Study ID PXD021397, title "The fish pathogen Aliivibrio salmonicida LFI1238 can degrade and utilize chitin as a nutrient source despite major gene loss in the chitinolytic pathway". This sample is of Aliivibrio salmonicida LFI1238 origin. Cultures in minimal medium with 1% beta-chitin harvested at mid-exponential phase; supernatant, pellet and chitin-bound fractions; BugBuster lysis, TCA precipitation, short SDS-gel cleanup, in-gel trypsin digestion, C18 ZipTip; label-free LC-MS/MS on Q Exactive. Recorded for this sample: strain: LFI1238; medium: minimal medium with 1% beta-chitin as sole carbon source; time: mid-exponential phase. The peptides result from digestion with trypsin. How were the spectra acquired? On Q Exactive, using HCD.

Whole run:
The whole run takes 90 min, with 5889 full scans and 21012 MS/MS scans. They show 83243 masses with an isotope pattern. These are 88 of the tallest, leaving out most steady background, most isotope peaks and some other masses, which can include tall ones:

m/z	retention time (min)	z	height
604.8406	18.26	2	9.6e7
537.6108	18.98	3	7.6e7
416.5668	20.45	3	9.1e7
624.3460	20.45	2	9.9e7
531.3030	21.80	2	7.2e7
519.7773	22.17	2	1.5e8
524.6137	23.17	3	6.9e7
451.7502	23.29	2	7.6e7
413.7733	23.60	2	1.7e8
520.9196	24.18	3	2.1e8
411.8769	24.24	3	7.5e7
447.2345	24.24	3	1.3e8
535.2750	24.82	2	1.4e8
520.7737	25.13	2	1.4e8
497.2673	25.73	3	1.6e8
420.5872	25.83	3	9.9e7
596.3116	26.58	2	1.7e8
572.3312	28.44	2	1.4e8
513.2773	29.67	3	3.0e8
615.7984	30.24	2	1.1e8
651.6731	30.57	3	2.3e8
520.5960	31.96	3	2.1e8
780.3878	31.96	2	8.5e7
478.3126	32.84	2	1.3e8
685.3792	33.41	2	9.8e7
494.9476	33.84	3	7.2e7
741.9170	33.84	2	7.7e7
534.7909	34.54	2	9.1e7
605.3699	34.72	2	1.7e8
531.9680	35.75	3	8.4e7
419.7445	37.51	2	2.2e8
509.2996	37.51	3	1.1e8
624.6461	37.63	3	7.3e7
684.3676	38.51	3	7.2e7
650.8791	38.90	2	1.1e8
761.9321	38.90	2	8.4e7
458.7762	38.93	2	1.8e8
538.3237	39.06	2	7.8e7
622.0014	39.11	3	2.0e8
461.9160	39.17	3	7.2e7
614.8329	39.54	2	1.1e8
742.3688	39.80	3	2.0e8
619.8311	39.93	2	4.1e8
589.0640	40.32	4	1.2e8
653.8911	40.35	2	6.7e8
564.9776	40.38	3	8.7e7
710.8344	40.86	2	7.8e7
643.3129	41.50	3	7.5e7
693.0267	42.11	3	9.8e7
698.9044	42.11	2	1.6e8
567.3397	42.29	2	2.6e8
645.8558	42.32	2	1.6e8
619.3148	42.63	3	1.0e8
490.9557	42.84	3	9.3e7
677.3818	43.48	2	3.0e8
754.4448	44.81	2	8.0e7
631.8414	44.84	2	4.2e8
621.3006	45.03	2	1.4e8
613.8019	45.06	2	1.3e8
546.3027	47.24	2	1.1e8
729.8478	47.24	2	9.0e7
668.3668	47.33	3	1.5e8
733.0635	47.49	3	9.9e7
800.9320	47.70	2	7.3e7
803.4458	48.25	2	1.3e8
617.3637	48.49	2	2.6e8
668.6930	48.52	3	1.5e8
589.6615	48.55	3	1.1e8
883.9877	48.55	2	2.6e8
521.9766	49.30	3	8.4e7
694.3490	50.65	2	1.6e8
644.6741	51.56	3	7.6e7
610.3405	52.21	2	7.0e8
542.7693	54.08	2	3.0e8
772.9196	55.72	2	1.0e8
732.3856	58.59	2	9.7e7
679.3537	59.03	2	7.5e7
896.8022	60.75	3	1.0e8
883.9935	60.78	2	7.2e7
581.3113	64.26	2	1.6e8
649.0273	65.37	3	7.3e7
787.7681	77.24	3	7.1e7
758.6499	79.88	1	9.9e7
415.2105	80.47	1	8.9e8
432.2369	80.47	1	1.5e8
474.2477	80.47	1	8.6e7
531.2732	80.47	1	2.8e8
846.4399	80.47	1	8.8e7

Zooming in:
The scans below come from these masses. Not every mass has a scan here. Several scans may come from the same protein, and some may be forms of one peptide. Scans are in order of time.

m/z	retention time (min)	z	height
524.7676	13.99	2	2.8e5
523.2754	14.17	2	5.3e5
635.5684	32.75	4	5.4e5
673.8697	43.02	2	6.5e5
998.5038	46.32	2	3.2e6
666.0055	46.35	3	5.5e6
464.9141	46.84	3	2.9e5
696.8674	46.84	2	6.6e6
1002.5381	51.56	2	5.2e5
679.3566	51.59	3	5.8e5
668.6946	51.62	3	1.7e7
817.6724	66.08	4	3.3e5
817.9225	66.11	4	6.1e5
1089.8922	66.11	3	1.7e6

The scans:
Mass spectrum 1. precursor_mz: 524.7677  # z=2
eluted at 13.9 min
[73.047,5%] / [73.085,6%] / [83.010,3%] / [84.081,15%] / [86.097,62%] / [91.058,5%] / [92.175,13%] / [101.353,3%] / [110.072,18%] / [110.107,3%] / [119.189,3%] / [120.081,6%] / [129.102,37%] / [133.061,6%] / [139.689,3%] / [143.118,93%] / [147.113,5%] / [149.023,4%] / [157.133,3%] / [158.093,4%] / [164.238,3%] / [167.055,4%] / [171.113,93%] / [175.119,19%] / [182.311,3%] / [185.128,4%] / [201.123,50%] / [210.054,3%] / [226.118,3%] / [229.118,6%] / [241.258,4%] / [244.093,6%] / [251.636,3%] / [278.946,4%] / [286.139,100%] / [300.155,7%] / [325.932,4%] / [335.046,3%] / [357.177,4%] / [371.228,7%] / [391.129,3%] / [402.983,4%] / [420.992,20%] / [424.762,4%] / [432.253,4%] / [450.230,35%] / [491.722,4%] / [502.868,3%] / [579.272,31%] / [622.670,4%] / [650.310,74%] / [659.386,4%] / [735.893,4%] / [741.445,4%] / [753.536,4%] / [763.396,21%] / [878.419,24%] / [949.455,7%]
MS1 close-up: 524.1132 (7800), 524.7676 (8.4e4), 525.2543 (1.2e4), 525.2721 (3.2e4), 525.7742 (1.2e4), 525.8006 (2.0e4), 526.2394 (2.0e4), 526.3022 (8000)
Best match: VADIAESTSR (firm, 99%)
Labelled peaks: 175.119 y1 | 450.230 y4 | 579.272 y5 | 650.310 y6 | 763.396 y7 | 878.419 y8 | 949.455 y9 | 171.113 b2 | 286.139 b3 | 158.093 y1-NH3 | 143.118 a2 | 157.133 int(IA-CO) | 185.128 int(IA) | 201.123 int(DI-CO) | 229.118 int(DI) | 300.155 int(ADI) | 86.097 Imm-L/I

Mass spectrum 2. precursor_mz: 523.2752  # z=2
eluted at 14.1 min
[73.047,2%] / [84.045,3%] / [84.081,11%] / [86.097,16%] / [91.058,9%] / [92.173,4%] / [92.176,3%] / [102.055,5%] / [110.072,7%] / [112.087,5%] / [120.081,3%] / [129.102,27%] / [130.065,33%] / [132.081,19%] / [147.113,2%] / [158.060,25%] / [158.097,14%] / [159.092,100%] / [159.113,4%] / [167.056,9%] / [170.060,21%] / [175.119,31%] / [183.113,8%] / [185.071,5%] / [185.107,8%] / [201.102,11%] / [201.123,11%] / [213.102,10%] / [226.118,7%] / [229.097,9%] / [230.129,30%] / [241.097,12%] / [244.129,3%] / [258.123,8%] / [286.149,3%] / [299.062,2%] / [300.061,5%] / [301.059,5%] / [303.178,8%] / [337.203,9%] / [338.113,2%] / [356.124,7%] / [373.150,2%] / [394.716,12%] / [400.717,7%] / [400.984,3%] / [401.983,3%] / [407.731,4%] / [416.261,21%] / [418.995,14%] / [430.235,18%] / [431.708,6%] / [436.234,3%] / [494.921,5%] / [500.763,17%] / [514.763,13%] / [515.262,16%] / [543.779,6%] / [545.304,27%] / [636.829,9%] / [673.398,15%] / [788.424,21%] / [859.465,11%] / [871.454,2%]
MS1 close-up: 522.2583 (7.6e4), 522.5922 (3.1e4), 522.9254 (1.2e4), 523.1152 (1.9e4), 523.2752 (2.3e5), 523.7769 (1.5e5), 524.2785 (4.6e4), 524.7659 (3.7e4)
Best match: WADKELQR (firm, 99%)
Labelled peaks: 175.119 y1 | 303.178 y2 | 416.261 y3 | 545.304 y4 | 673.398 y5 | 337.203 y5(2+) | 788.424 y6 | 394.716 y6(2+) | 859.465 y7 | 430.235 y7(2+) | 258.123 b2 | 373.150 b3 | 286.149 y2-NH3 | 230.129 a2 | 514.763 parent-NH3(2+) | 244.129 int(DK) | 84.045 Imm-E-H2O | 84.081 Imm-K-NH3 | 86.097 Imm-L/I | 102.055 Imm-E | 112.087 Imm-R-NH3 | 159.092 Imm-W | 515.262 parent-NH3(2+)+i

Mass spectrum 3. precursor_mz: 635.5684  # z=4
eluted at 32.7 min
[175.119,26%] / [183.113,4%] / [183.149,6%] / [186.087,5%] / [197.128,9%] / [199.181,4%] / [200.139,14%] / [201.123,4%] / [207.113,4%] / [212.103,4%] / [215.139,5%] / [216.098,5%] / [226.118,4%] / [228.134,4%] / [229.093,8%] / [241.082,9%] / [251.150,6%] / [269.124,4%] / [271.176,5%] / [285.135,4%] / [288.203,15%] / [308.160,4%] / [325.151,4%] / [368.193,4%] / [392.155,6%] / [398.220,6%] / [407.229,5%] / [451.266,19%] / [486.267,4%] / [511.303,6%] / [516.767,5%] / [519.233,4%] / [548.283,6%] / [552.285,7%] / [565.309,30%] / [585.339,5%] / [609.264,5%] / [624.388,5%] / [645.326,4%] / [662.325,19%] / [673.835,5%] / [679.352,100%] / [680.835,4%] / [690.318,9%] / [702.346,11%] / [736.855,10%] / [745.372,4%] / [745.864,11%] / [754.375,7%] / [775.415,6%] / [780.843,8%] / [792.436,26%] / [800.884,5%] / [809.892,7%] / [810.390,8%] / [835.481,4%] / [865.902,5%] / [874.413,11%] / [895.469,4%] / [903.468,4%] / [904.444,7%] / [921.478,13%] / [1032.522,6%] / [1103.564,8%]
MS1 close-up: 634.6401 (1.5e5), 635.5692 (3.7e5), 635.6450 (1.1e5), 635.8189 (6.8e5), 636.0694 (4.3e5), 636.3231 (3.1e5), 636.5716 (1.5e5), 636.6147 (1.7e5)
Best match: AKGQTVYFHAWGGSQEINNYLR (firm, 99%)
Labelled peaks: 175.119 y1 | 288.203 y2 | 451.266 y3 | 565.309 y4 | 679.352 y5 | 792.436 y6 | 921.478 y7 | 200.139 b2 | 486.267 b5 | 585.339 b6 | 895.469 b8 | 1032.522 b9 | 516.767 b9(2+) | 1103.564 b10 | 552.285 b10(2+) | 645.326 b11(2+) | 673.835 b12(2+) | 702.346 b13(2+) | 745.864 b14(2+) | 809.892 b15(2+) | 874.413 b16(2+) | 271.176 y2-NH3 | 548.283 y4-NH3 | 662.325 y5-NH3 | 775.415 y6-NH3 | 903.468 y7-H2O | 904.444 y7-NH3 | 183.113 b2-NH3 | 368.193 b4-NH3 | 736.855 b14-H2O(2+) | 800.884 b15-H2O(2+) | 865.902 b16-NH3(2+) | 186.087 int(GQ) | 201.123 int(TV) | 216.098 int(SQ) | 228.134 int(IN) | 229.093 int(NN) | 285.135 int(FH) | 392.155 int(NNY) | 519.233 int(YFHA) | 810.390 b15(2+)+i

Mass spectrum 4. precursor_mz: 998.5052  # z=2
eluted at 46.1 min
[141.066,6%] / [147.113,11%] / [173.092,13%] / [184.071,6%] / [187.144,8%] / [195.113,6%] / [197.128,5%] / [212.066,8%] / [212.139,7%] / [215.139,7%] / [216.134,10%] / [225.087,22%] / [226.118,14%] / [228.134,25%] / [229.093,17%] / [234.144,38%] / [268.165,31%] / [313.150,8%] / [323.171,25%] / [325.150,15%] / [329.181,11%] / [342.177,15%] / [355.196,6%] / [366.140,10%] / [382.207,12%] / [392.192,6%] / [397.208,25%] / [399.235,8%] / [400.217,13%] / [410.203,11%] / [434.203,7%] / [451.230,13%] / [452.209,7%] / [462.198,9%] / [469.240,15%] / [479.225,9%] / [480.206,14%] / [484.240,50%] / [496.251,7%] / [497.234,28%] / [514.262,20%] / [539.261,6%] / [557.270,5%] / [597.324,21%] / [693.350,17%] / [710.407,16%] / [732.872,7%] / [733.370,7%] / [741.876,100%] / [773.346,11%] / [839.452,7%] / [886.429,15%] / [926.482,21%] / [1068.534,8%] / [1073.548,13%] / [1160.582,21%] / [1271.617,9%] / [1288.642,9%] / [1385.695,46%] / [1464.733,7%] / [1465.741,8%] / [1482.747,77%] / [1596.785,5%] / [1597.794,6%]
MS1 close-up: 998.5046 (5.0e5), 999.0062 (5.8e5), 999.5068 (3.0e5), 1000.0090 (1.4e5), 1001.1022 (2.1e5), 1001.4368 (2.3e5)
Best match: ATLNNPPQSFSELLSYSK (firm, 99%)
Labelled peaks: 147.113 y1 | 234.144 y2 | 397.208 y3 | 484.240 y4 | 597.324 y5 | 710.407 y6 | 839.452 y7 | 926.482 y8 | 1073.548 y9 | 1160.582 y10 | 1288.642 y11 | 1385.695 y12 | 693.350 y12(2+) | 1482.747 y13 | 741.876 y13(2+) | 1596.785 y14 | 173.092 b2 | 400.217 b4 | 514.262 b5 | 216.134 y2-H2O | 1271.617 y11-NH3 | 1464.733 y13-H2O | 732.872 y13-H2O(2+) | 733.370 y13-NH3(2+) | 268.165 b3-H2O | 382.207 b4-H2O | 496.251 b5-H2O | 497.234 b5-NH3 | 187.144 int(TL-CO) | 195.113 int(PP) | 197.128 int(TL-H2O) | 215.139 int(TL) | 226.118 int(PQ) | 228.134 int(LN) | 229.093 int(NN) | 313.150 int(PQS) | 323.171 int(PPQ) | 329.181 int(TLN) | 342.177 int(LNN) | 410.203 int(PPQS) | 557.270 int(PPQSF) | 1465.741 y13-H2O+i | 1597.794 y14+i

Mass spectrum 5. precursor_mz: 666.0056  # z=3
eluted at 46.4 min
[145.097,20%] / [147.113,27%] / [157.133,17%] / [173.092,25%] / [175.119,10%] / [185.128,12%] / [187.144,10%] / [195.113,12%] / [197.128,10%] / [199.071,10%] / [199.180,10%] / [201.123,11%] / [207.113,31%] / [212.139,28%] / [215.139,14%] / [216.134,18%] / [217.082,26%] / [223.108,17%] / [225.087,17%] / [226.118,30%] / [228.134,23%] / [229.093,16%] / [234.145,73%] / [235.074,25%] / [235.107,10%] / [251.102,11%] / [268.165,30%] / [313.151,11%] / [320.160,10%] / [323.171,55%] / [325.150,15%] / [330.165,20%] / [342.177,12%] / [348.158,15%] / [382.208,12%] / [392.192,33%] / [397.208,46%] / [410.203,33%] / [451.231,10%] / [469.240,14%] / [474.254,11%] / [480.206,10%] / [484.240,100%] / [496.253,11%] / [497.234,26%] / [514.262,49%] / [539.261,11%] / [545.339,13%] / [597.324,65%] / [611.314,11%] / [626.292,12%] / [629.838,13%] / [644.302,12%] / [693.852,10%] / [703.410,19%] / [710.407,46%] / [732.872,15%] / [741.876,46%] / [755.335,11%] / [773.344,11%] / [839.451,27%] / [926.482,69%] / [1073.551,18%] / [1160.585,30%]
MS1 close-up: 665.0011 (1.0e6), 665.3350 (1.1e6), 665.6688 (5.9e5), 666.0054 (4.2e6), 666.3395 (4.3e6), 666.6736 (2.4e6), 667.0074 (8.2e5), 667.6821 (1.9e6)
Same neutral mass as scan 4, in a different charge state and at about the same time. Recurring here: that scan's y4, y5, y6, y7, y8, y9, y10 and y13(2+).
Best match: ATLNNPPQSFSELLSYSK (firm, 99%)
Labelled peaks: 147.113 y1 | 234.145 y2 | 397.208 y3 | 484.240 y4 | 597.324 y5 | 710.407 y6 | 839.451 y7 | 926.482 y8 | 1073.551 y9 | 1160.585 y10 | 741.876 y13(2+) | 173.092 b2 | 514.262 b5 | 611.314 b6 | 216.134 y2-H2O | 732.872 y13-H2O(2+) | 268.165 b3-H2O | 382.208 b4-H2O | 496.253 b5-H2O | 497.234 b5-NH3 | 145.097 a2 | 187.144 int(TL-CO) | 195.113 int(PP) | 197.128 int(TL-H2O) | 199.071 int(SE-H2O) | 201.123 int(LS) | 207.113 int(SF-CO) | 215.139 int(TL) | 217.082 int(SE) | 223.108 int(SY-CO) | 226.118 int(PQ) | 228.134 int(LN) | 229.093 int(NN) | 235.107 int(SF) | 251.102 int(SY) | 313.151 int(PQS) | 323.171 int(PPQ) | 330.165 int(SEL) | 342.177 int(LNN) | 410.203 int(PPQS) | 644.302 int(PPQSFS)

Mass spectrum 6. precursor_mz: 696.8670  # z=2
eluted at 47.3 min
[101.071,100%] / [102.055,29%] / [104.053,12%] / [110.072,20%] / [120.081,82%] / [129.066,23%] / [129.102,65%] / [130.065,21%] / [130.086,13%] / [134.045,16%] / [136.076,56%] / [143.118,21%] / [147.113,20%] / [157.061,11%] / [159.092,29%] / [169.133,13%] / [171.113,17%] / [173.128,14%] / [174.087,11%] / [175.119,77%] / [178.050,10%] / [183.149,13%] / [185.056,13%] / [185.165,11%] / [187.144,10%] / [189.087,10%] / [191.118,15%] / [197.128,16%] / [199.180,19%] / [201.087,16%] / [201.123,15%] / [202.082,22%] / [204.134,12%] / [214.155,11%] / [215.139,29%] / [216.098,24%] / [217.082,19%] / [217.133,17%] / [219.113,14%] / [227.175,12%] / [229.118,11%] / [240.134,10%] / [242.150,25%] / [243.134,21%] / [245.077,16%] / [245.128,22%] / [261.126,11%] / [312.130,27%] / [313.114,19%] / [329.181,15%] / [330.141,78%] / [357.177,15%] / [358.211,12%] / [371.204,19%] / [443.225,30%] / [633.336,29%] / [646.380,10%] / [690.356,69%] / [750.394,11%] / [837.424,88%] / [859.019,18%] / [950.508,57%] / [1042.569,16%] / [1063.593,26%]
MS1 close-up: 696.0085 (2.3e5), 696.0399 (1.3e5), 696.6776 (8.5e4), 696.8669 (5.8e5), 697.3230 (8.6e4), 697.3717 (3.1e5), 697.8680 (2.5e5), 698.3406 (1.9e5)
Best match: NSQLLFGPFVDR (firm, 99%)
Labelled peaks: 175.119 y1 | 633.336 y5 | 690.356 y6 | 837.424 y7 | 950.508 y8 | 1063.593 y9 | 202.082 b2 | 330.141 b3 | 443.225 b4 | 371.204 y3-H2O | 185.056 b2-NH3 | 312.130 b3-H2O | 313.114 b3-NH3 | 174.087 a2 | 199.180 int(LL-CO) | 214.155 int(QL-CO) | 216.098 int(SQ) | 217.133 int(PF-CO) | 227.175 int(LL) | 242.150 int(QL) | 245.128 int(PF) | 329.181 int(SQL) | 101.071 Imm-Q | 120.081 Imm-F

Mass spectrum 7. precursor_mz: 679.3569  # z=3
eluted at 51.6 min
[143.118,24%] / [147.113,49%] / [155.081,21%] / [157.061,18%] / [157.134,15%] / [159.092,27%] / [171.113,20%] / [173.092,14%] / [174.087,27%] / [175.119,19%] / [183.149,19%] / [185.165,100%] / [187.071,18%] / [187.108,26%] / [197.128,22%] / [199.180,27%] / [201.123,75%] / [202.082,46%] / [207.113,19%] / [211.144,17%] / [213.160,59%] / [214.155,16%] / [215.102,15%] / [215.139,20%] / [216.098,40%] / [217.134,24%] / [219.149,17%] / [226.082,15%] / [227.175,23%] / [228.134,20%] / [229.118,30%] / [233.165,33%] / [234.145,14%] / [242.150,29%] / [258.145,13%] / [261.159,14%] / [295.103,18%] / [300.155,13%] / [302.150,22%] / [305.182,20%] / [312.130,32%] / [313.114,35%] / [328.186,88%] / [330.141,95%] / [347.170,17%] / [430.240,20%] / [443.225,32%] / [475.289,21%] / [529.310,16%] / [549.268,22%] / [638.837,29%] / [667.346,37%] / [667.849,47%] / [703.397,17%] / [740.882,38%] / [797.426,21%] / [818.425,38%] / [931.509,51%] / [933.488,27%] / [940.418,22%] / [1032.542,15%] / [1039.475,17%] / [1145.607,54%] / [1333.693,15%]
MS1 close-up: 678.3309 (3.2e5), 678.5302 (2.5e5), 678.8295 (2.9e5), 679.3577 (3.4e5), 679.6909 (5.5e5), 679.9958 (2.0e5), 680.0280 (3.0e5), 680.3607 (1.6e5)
Relative to scan 6, the neutral mass is about 643.33 Da heavier. The peaks in common include that scan's b2, b3 and b4. Shifted by that mass: that scan's y6 to 1333.693 (y11 here).
Best match: NSQLLFGPFVDRLPSW(+31.99)K (good, 90%)
Labelled peaks: 147.113 y1 | 549.268 y4 | 933.488 y7 | 1032.542 y8 | 638.837 y10(2+) | 1333.693 y11 | 667.346 y11(2+) | 740.882 y12(2+) | 797.426 y13(2+) | 202.082 b2 | 330.141 b3 | 443.225 b4 | 347.170 y2-H2O | 312.130 b3-H2O | 313.114 b3-NH3 | 174.087 a2 | 302.150 a3 | 159.092 Imm-W | 667.849 y11(2+)+i

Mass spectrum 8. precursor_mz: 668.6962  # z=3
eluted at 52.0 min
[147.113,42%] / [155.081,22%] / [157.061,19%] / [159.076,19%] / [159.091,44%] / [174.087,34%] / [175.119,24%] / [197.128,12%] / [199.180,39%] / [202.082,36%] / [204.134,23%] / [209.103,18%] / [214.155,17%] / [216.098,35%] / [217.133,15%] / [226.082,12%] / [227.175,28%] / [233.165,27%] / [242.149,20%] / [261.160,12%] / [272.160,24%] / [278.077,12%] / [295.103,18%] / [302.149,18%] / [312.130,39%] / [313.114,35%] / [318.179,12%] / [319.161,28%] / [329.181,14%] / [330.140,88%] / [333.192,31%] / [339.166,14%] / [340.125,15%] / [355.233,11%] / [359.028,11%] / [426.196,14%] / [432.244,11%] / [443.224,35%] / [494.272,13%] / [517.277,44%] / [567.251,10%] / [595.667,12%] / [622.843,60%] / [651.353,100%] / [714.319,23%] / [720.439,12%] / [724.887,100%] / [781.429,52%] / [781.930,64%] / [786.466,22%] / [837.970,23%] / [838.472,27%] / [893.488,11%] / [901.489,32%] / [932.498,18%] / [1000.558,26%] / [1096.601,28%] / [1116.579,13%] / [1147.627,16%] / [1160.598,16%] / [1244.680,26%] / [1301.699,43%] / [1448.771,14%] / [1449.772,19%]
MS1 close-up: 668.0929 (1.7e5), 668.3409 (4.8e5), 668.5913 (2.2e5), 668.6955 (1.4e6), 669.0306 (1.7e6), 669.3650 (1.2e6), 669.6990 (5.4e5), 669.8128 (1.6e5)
Against scan 7, the neutral mass is about 31.98 Da lighter. The peaks in common include that scan's b2, b3, b4 and y1. Shifted by that mass, divided by the ion's charge: scan 7's y4 to 517.277, y7 to 901.489, y8 to 1000.558, y10(2+) to 622.843, y11 to 1301.699.
Best match: NSQLLFGPFVDRLPSWK (firm, 99%)
Labelled peaks: 147.113 y1 | 333.192 y2 | 517.277 y4 | 786.466 y6 | 901.489 y7 | 1000.558 y8 | 1147.627 y9 | 1244.680 y10 | 622.843 y10(2+) | 1301.699 y11 | 651.353 y11(2+) | 1448.771 y12 | 724.887 y12(2+) | 781.429 y13(2+) | 837.970 y14(2+) | 202.082 b2 | 330.140 b3 | 443.224 b4 | 893.488 y15-NH3(2+) | 312.130 b3-H2O | 313.114 b3-NH3 | 426.196 b4-NH3 | 174.087 a2 | 302.149 a3 | 155.081 int(GP) | 199.180 int(LL-CO) | 214.155 int(QL-CO) | 216.098 int(SQ) | 227.175 int(LL) | 233.165 int(LF-CO) | 242.149 int(QL) | 261.160 int(LF) | 318.179 int(LFG) | 329.181 int(SQL) | 355.233 int(QLL) | 159.091 Imm-W | 781.930 y13(2+)+i | 838.472 y14(2+)+i | 1449.772 y12+i

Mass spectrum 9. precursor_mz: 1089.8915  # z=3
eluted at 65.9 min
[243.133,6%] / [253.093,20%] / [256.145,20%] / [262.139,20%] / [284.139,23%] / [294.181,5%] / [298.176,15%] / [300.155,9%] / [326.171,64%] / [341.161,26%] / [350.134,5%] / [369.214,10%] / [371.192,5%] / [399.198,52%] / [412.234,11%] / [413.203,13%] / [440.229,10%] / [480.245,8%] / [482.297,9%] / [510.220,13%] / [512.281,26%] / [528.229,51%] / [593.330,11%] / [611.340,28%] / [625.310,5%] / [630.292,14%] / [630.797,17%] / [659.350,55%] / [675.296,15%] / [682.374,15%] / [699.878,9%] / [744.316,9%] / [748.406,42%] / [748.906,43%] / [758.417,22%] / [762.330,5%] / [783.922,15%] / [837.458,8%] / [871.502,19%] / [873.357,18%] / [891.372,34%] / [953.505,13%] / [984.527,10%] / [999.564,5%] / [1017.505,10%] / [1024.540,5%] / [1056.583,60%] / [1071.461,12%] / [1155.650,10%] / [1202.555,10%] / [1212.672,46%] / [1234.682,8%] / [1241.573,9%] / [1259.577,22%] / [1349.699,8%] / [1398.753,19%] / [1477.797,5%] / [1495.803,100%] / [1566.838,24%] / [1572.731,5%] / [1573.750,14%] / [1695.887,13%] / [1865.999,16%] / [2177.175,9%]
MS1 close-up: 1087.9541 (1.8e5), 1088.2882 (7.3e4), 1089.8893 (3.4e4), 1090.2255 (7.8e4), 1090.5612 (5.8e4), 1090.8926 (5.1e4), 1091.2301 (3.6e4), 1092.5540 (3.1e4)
Best match: SLPIDSDFSEPTLGLEAPWGVGQLVFIHDK (firm, 99%)
Labelled peaks: 262.139 y2 | 399.198 y3 | 512.281 y4 | 659.350 y5 | 758.417 y6 | 871.502 y7 | 999.564 y8 | 1056.583 y9 | 1155.650 y10 | 1212.672 y11 | 1398.753 y12 | 699.878 y12(2+) | 1495.803 y13 | 748.406 y13(2+) | 1566.838 y14 | 783.922 y14(2+) | 1695.887 y15 | 1865.999 y17 | 2177.175 y20 | 298.176 b3 | 1477.797 y13-H2O | 243.133 int(LE) | 253.093 int(HD) | 256.145 int(PW-CO) | 284.139 int(PW) | 300.155 int(GLE) | 326.171 int(PID) | 341.161 int(PWG) | 350.134 int(SDF) | 369.214 int(PTLG) | 371.192 int(GLEA) | 413.203 int(PIDS) | 440.229 int(PWGV) | 482.297 int(PTLGL) | 528.229 int(PIDSD) | 611.340 int(PTLGLE) | 625.310 int(PWGVGQ) | 675.296 int(PIDSDF) | 748.906 y13(2+)+i

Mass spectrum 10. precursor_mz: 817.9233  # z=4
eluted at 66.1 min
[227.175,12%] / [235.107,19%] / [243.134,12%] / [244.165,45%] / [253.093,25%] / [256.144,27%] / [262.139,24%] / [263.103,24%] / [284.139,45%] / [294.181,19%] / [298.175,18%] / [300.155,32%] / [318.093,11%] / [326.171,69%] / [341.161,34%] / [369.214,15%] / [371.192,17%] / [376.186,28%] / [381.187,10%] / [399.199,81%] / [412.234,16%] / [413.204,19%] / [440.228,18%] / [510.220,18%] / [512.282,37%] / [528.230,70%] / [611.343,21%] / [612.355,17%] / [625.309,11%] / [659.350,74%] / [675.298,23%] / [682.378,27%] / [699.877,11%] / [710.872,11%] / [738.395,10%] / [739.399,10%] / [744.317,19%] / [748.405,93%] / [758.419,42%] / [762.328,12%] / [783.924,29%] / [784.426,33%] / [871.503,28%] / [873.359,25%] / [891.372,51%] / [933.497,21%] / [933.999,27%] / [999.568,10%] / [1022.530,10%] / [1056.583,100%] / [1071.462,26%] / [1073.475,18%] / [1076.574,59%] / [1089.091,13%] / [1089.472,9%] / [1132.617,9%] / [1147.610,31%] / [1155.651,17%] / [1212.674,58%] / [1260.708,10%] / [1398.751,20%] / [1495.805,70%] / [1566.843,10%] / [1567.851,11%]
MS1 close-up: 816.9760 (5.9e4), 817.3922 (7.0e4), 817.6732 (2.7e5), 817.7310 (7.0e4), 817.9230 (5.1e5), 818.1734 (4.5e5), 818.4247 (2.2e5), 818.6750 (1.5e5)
Best match: SLPIDSDFSEPTLGLEAPWGVGQLVFIHDK via the M+1 peak (firm, 99%)
Labelled peaks: 262.139 y2 | 399.199 y3 | 512.282 y4 | 659.350 y5 | 758.419 y6 | 871.503 y7 | 999.568 y8 | 1056.583 y9 | 1155.651 y10 | 1212.674 y11 | 1398.751 y12 | 699.877 y12(2+) | 1495.805 y13 | 748.405 y13(2+) | 1566.843 y14 | 783.924 y14(2+) | 933.497 y17(2+) | 1089.091 y20(2+) | 298.175 b3 | 381.187 y3-H2O | 739.399 y13-H2O(2+) | 1073.475 b10-H2O | 235.107 int(FS) | 243.134 int(LE) | 253.093 int(HD) | 256.144 int(PW-CO) | 263.103 int(DF) | 284.139 int(PW) | 300.155 int(GLE) | 318.093 int(DSD) | 326.171 int(PID) | 341.161 int(PWG) | 369.214 int(PTLG) | 371.192 int(GLEA) | 413.204 int(PIDS) | 440.228 int(PWGV) | 528.230 int(PIDSD) | 611.343 int(PTLGLE) | 625.309 int(PWGVGQ) | 675.298 int(PIDSDF) | 784.426 y14(2+)+i | 933.999 y17(2+)+i | 1567.851 y14+i

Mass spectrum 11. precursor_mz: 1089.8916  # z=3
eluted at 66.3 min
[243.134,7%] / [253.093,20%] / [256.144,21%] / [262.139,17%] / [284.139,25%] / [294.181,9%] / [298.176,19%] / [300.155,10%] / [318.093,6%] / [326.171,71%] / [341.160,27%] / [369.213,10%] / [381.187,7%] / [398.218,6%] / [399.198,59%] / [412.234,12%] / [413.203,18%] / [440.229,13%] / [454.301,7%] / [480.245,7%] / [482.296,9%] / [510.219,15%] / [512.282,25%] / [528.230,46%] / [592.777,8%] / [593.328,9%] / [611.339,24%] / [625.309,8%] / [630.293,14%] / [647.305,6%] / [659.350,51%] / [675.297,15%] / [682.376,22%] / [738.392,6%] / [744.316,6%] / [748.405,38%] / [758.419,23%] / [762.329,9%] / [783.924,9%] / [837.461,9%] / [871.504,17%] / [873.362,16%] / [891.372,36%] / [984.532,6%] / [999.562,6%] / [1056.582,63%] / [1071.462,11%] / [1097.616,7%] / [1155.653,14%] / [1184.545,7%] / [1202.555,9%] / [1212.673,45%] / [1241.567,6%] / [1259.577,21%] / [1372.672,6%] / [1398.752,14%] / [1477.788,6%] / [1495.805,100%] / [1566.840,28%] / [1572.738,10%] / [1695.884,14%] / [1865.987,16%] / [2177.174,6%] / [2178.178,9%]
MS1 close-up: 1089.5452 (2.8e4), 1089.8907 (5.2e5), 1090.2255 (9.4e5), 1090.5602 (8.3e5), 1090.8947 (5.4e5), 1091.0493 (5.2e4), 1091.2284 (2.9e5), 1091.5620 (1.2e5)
Same precursor as scan 9 and at about the same time. Recurring here: scan 9's y12, y13, y13(2+), y14, y14(2+), y15, y17 and y20.
Best match: SLPIDSDFSEPTLGLEAPWGVGQLVFIHDK (firm, 99%)
Labelled peaks: 262.139 y2 | 399.198 y3 | 512.282 y4 | 659.350 y5 | 758.419 y6 | 871.504 y7 | 999.562 y8 | 1056.582 y9 | 1155.653 y10 | 1212.673 y11 | 1398.752 y12 | 1495.805 y13 | 748.405 y13(2+) | 1566.840 y14 | 783.924 y14(2+) | 1695.884 y15 | 1865.987 y17 | 2177.174 y20 | 298.176 b3 | 381.187 y3-H2O | 1477.788 y13-H2O | 243.134 int(LE) | 253.093 int(HD) | 256.144 int(PW-CO) | 284.139 int(PW) | 300.155 int(GLE) | 318.093 int(DSD) | 326.171 int(PID) | 341.160 int(PWG) | 369.213 int(PTLG) | 398.218 int(FIH) | 413.203 int(PIDS) | 440.229 int(PWGV) | 482.296 int(PTLGL) | 528.230 int(PIDSD) | 611.339 int(PTLGLE) | 625.309 int(PWGVGQ) | 675.297 int(PIDSDF) | 2178.178 y20+i

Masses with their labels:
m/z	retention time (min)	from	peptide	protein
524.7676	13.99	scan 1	VADIAESTSR	Exported protein (B6EQY5)
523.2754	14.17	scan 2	WADKELQR	Exported protein (B6EQY5)
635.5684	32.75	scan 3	AKGQTVYFHAWGGSQEINNYLR	Exported protein (B6EQY5)
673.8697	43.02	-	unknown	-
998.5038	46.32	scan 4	ATLNNPPQSFSELLSYSK	Exported protein (B6EQY5)
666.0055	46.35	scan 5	ATLNNPPQSFSELLSYSK	Exported protein (B6EQY5)
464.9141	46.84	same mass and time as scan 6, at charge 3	NSQLLFGPFVDR	Exported protein (B6EQY5)
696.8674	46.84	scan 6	NSQLLFGPFVDR	Exported protein (B6EQY5)
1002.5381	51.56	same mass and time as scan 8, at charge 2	NSQLLFGPFVDRLPSWK	Exported protein (B6EQY5)
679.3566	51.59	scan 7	NSQLLFGPFVDRLPSW(+31.99)K	Exported protein (B6EQY5)
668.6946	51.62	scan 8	NSQLLFGPFVDRLPSWK	Exported protein (B6EQY5)
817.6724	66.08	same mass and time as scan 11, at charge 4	SLPIDSDFSEPTLGLEAPWGVGQLVFIHDK	Exported protein (B6EQY5)
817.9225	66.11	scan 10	SLPIDSDFSEPTLGLEAPWGVGQLVFIHDK via the M+1 peak	Exported protein (B6EQY5)
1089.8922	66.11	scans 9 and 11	SLPIDSDFSEPTLGLEAPWGVGQLVFIHDK	Exported protein (B6EQY5)

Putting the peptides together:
- Scans 1, 2, 3, 4, 5, 6, 7, 8, 9, 10 and 11: 7 peptides of Exported protein (VSAL_II0361, B6EQY5). These scans cover residues 30-59, 70-79, 109-125 and 130-177 of its 380 residues.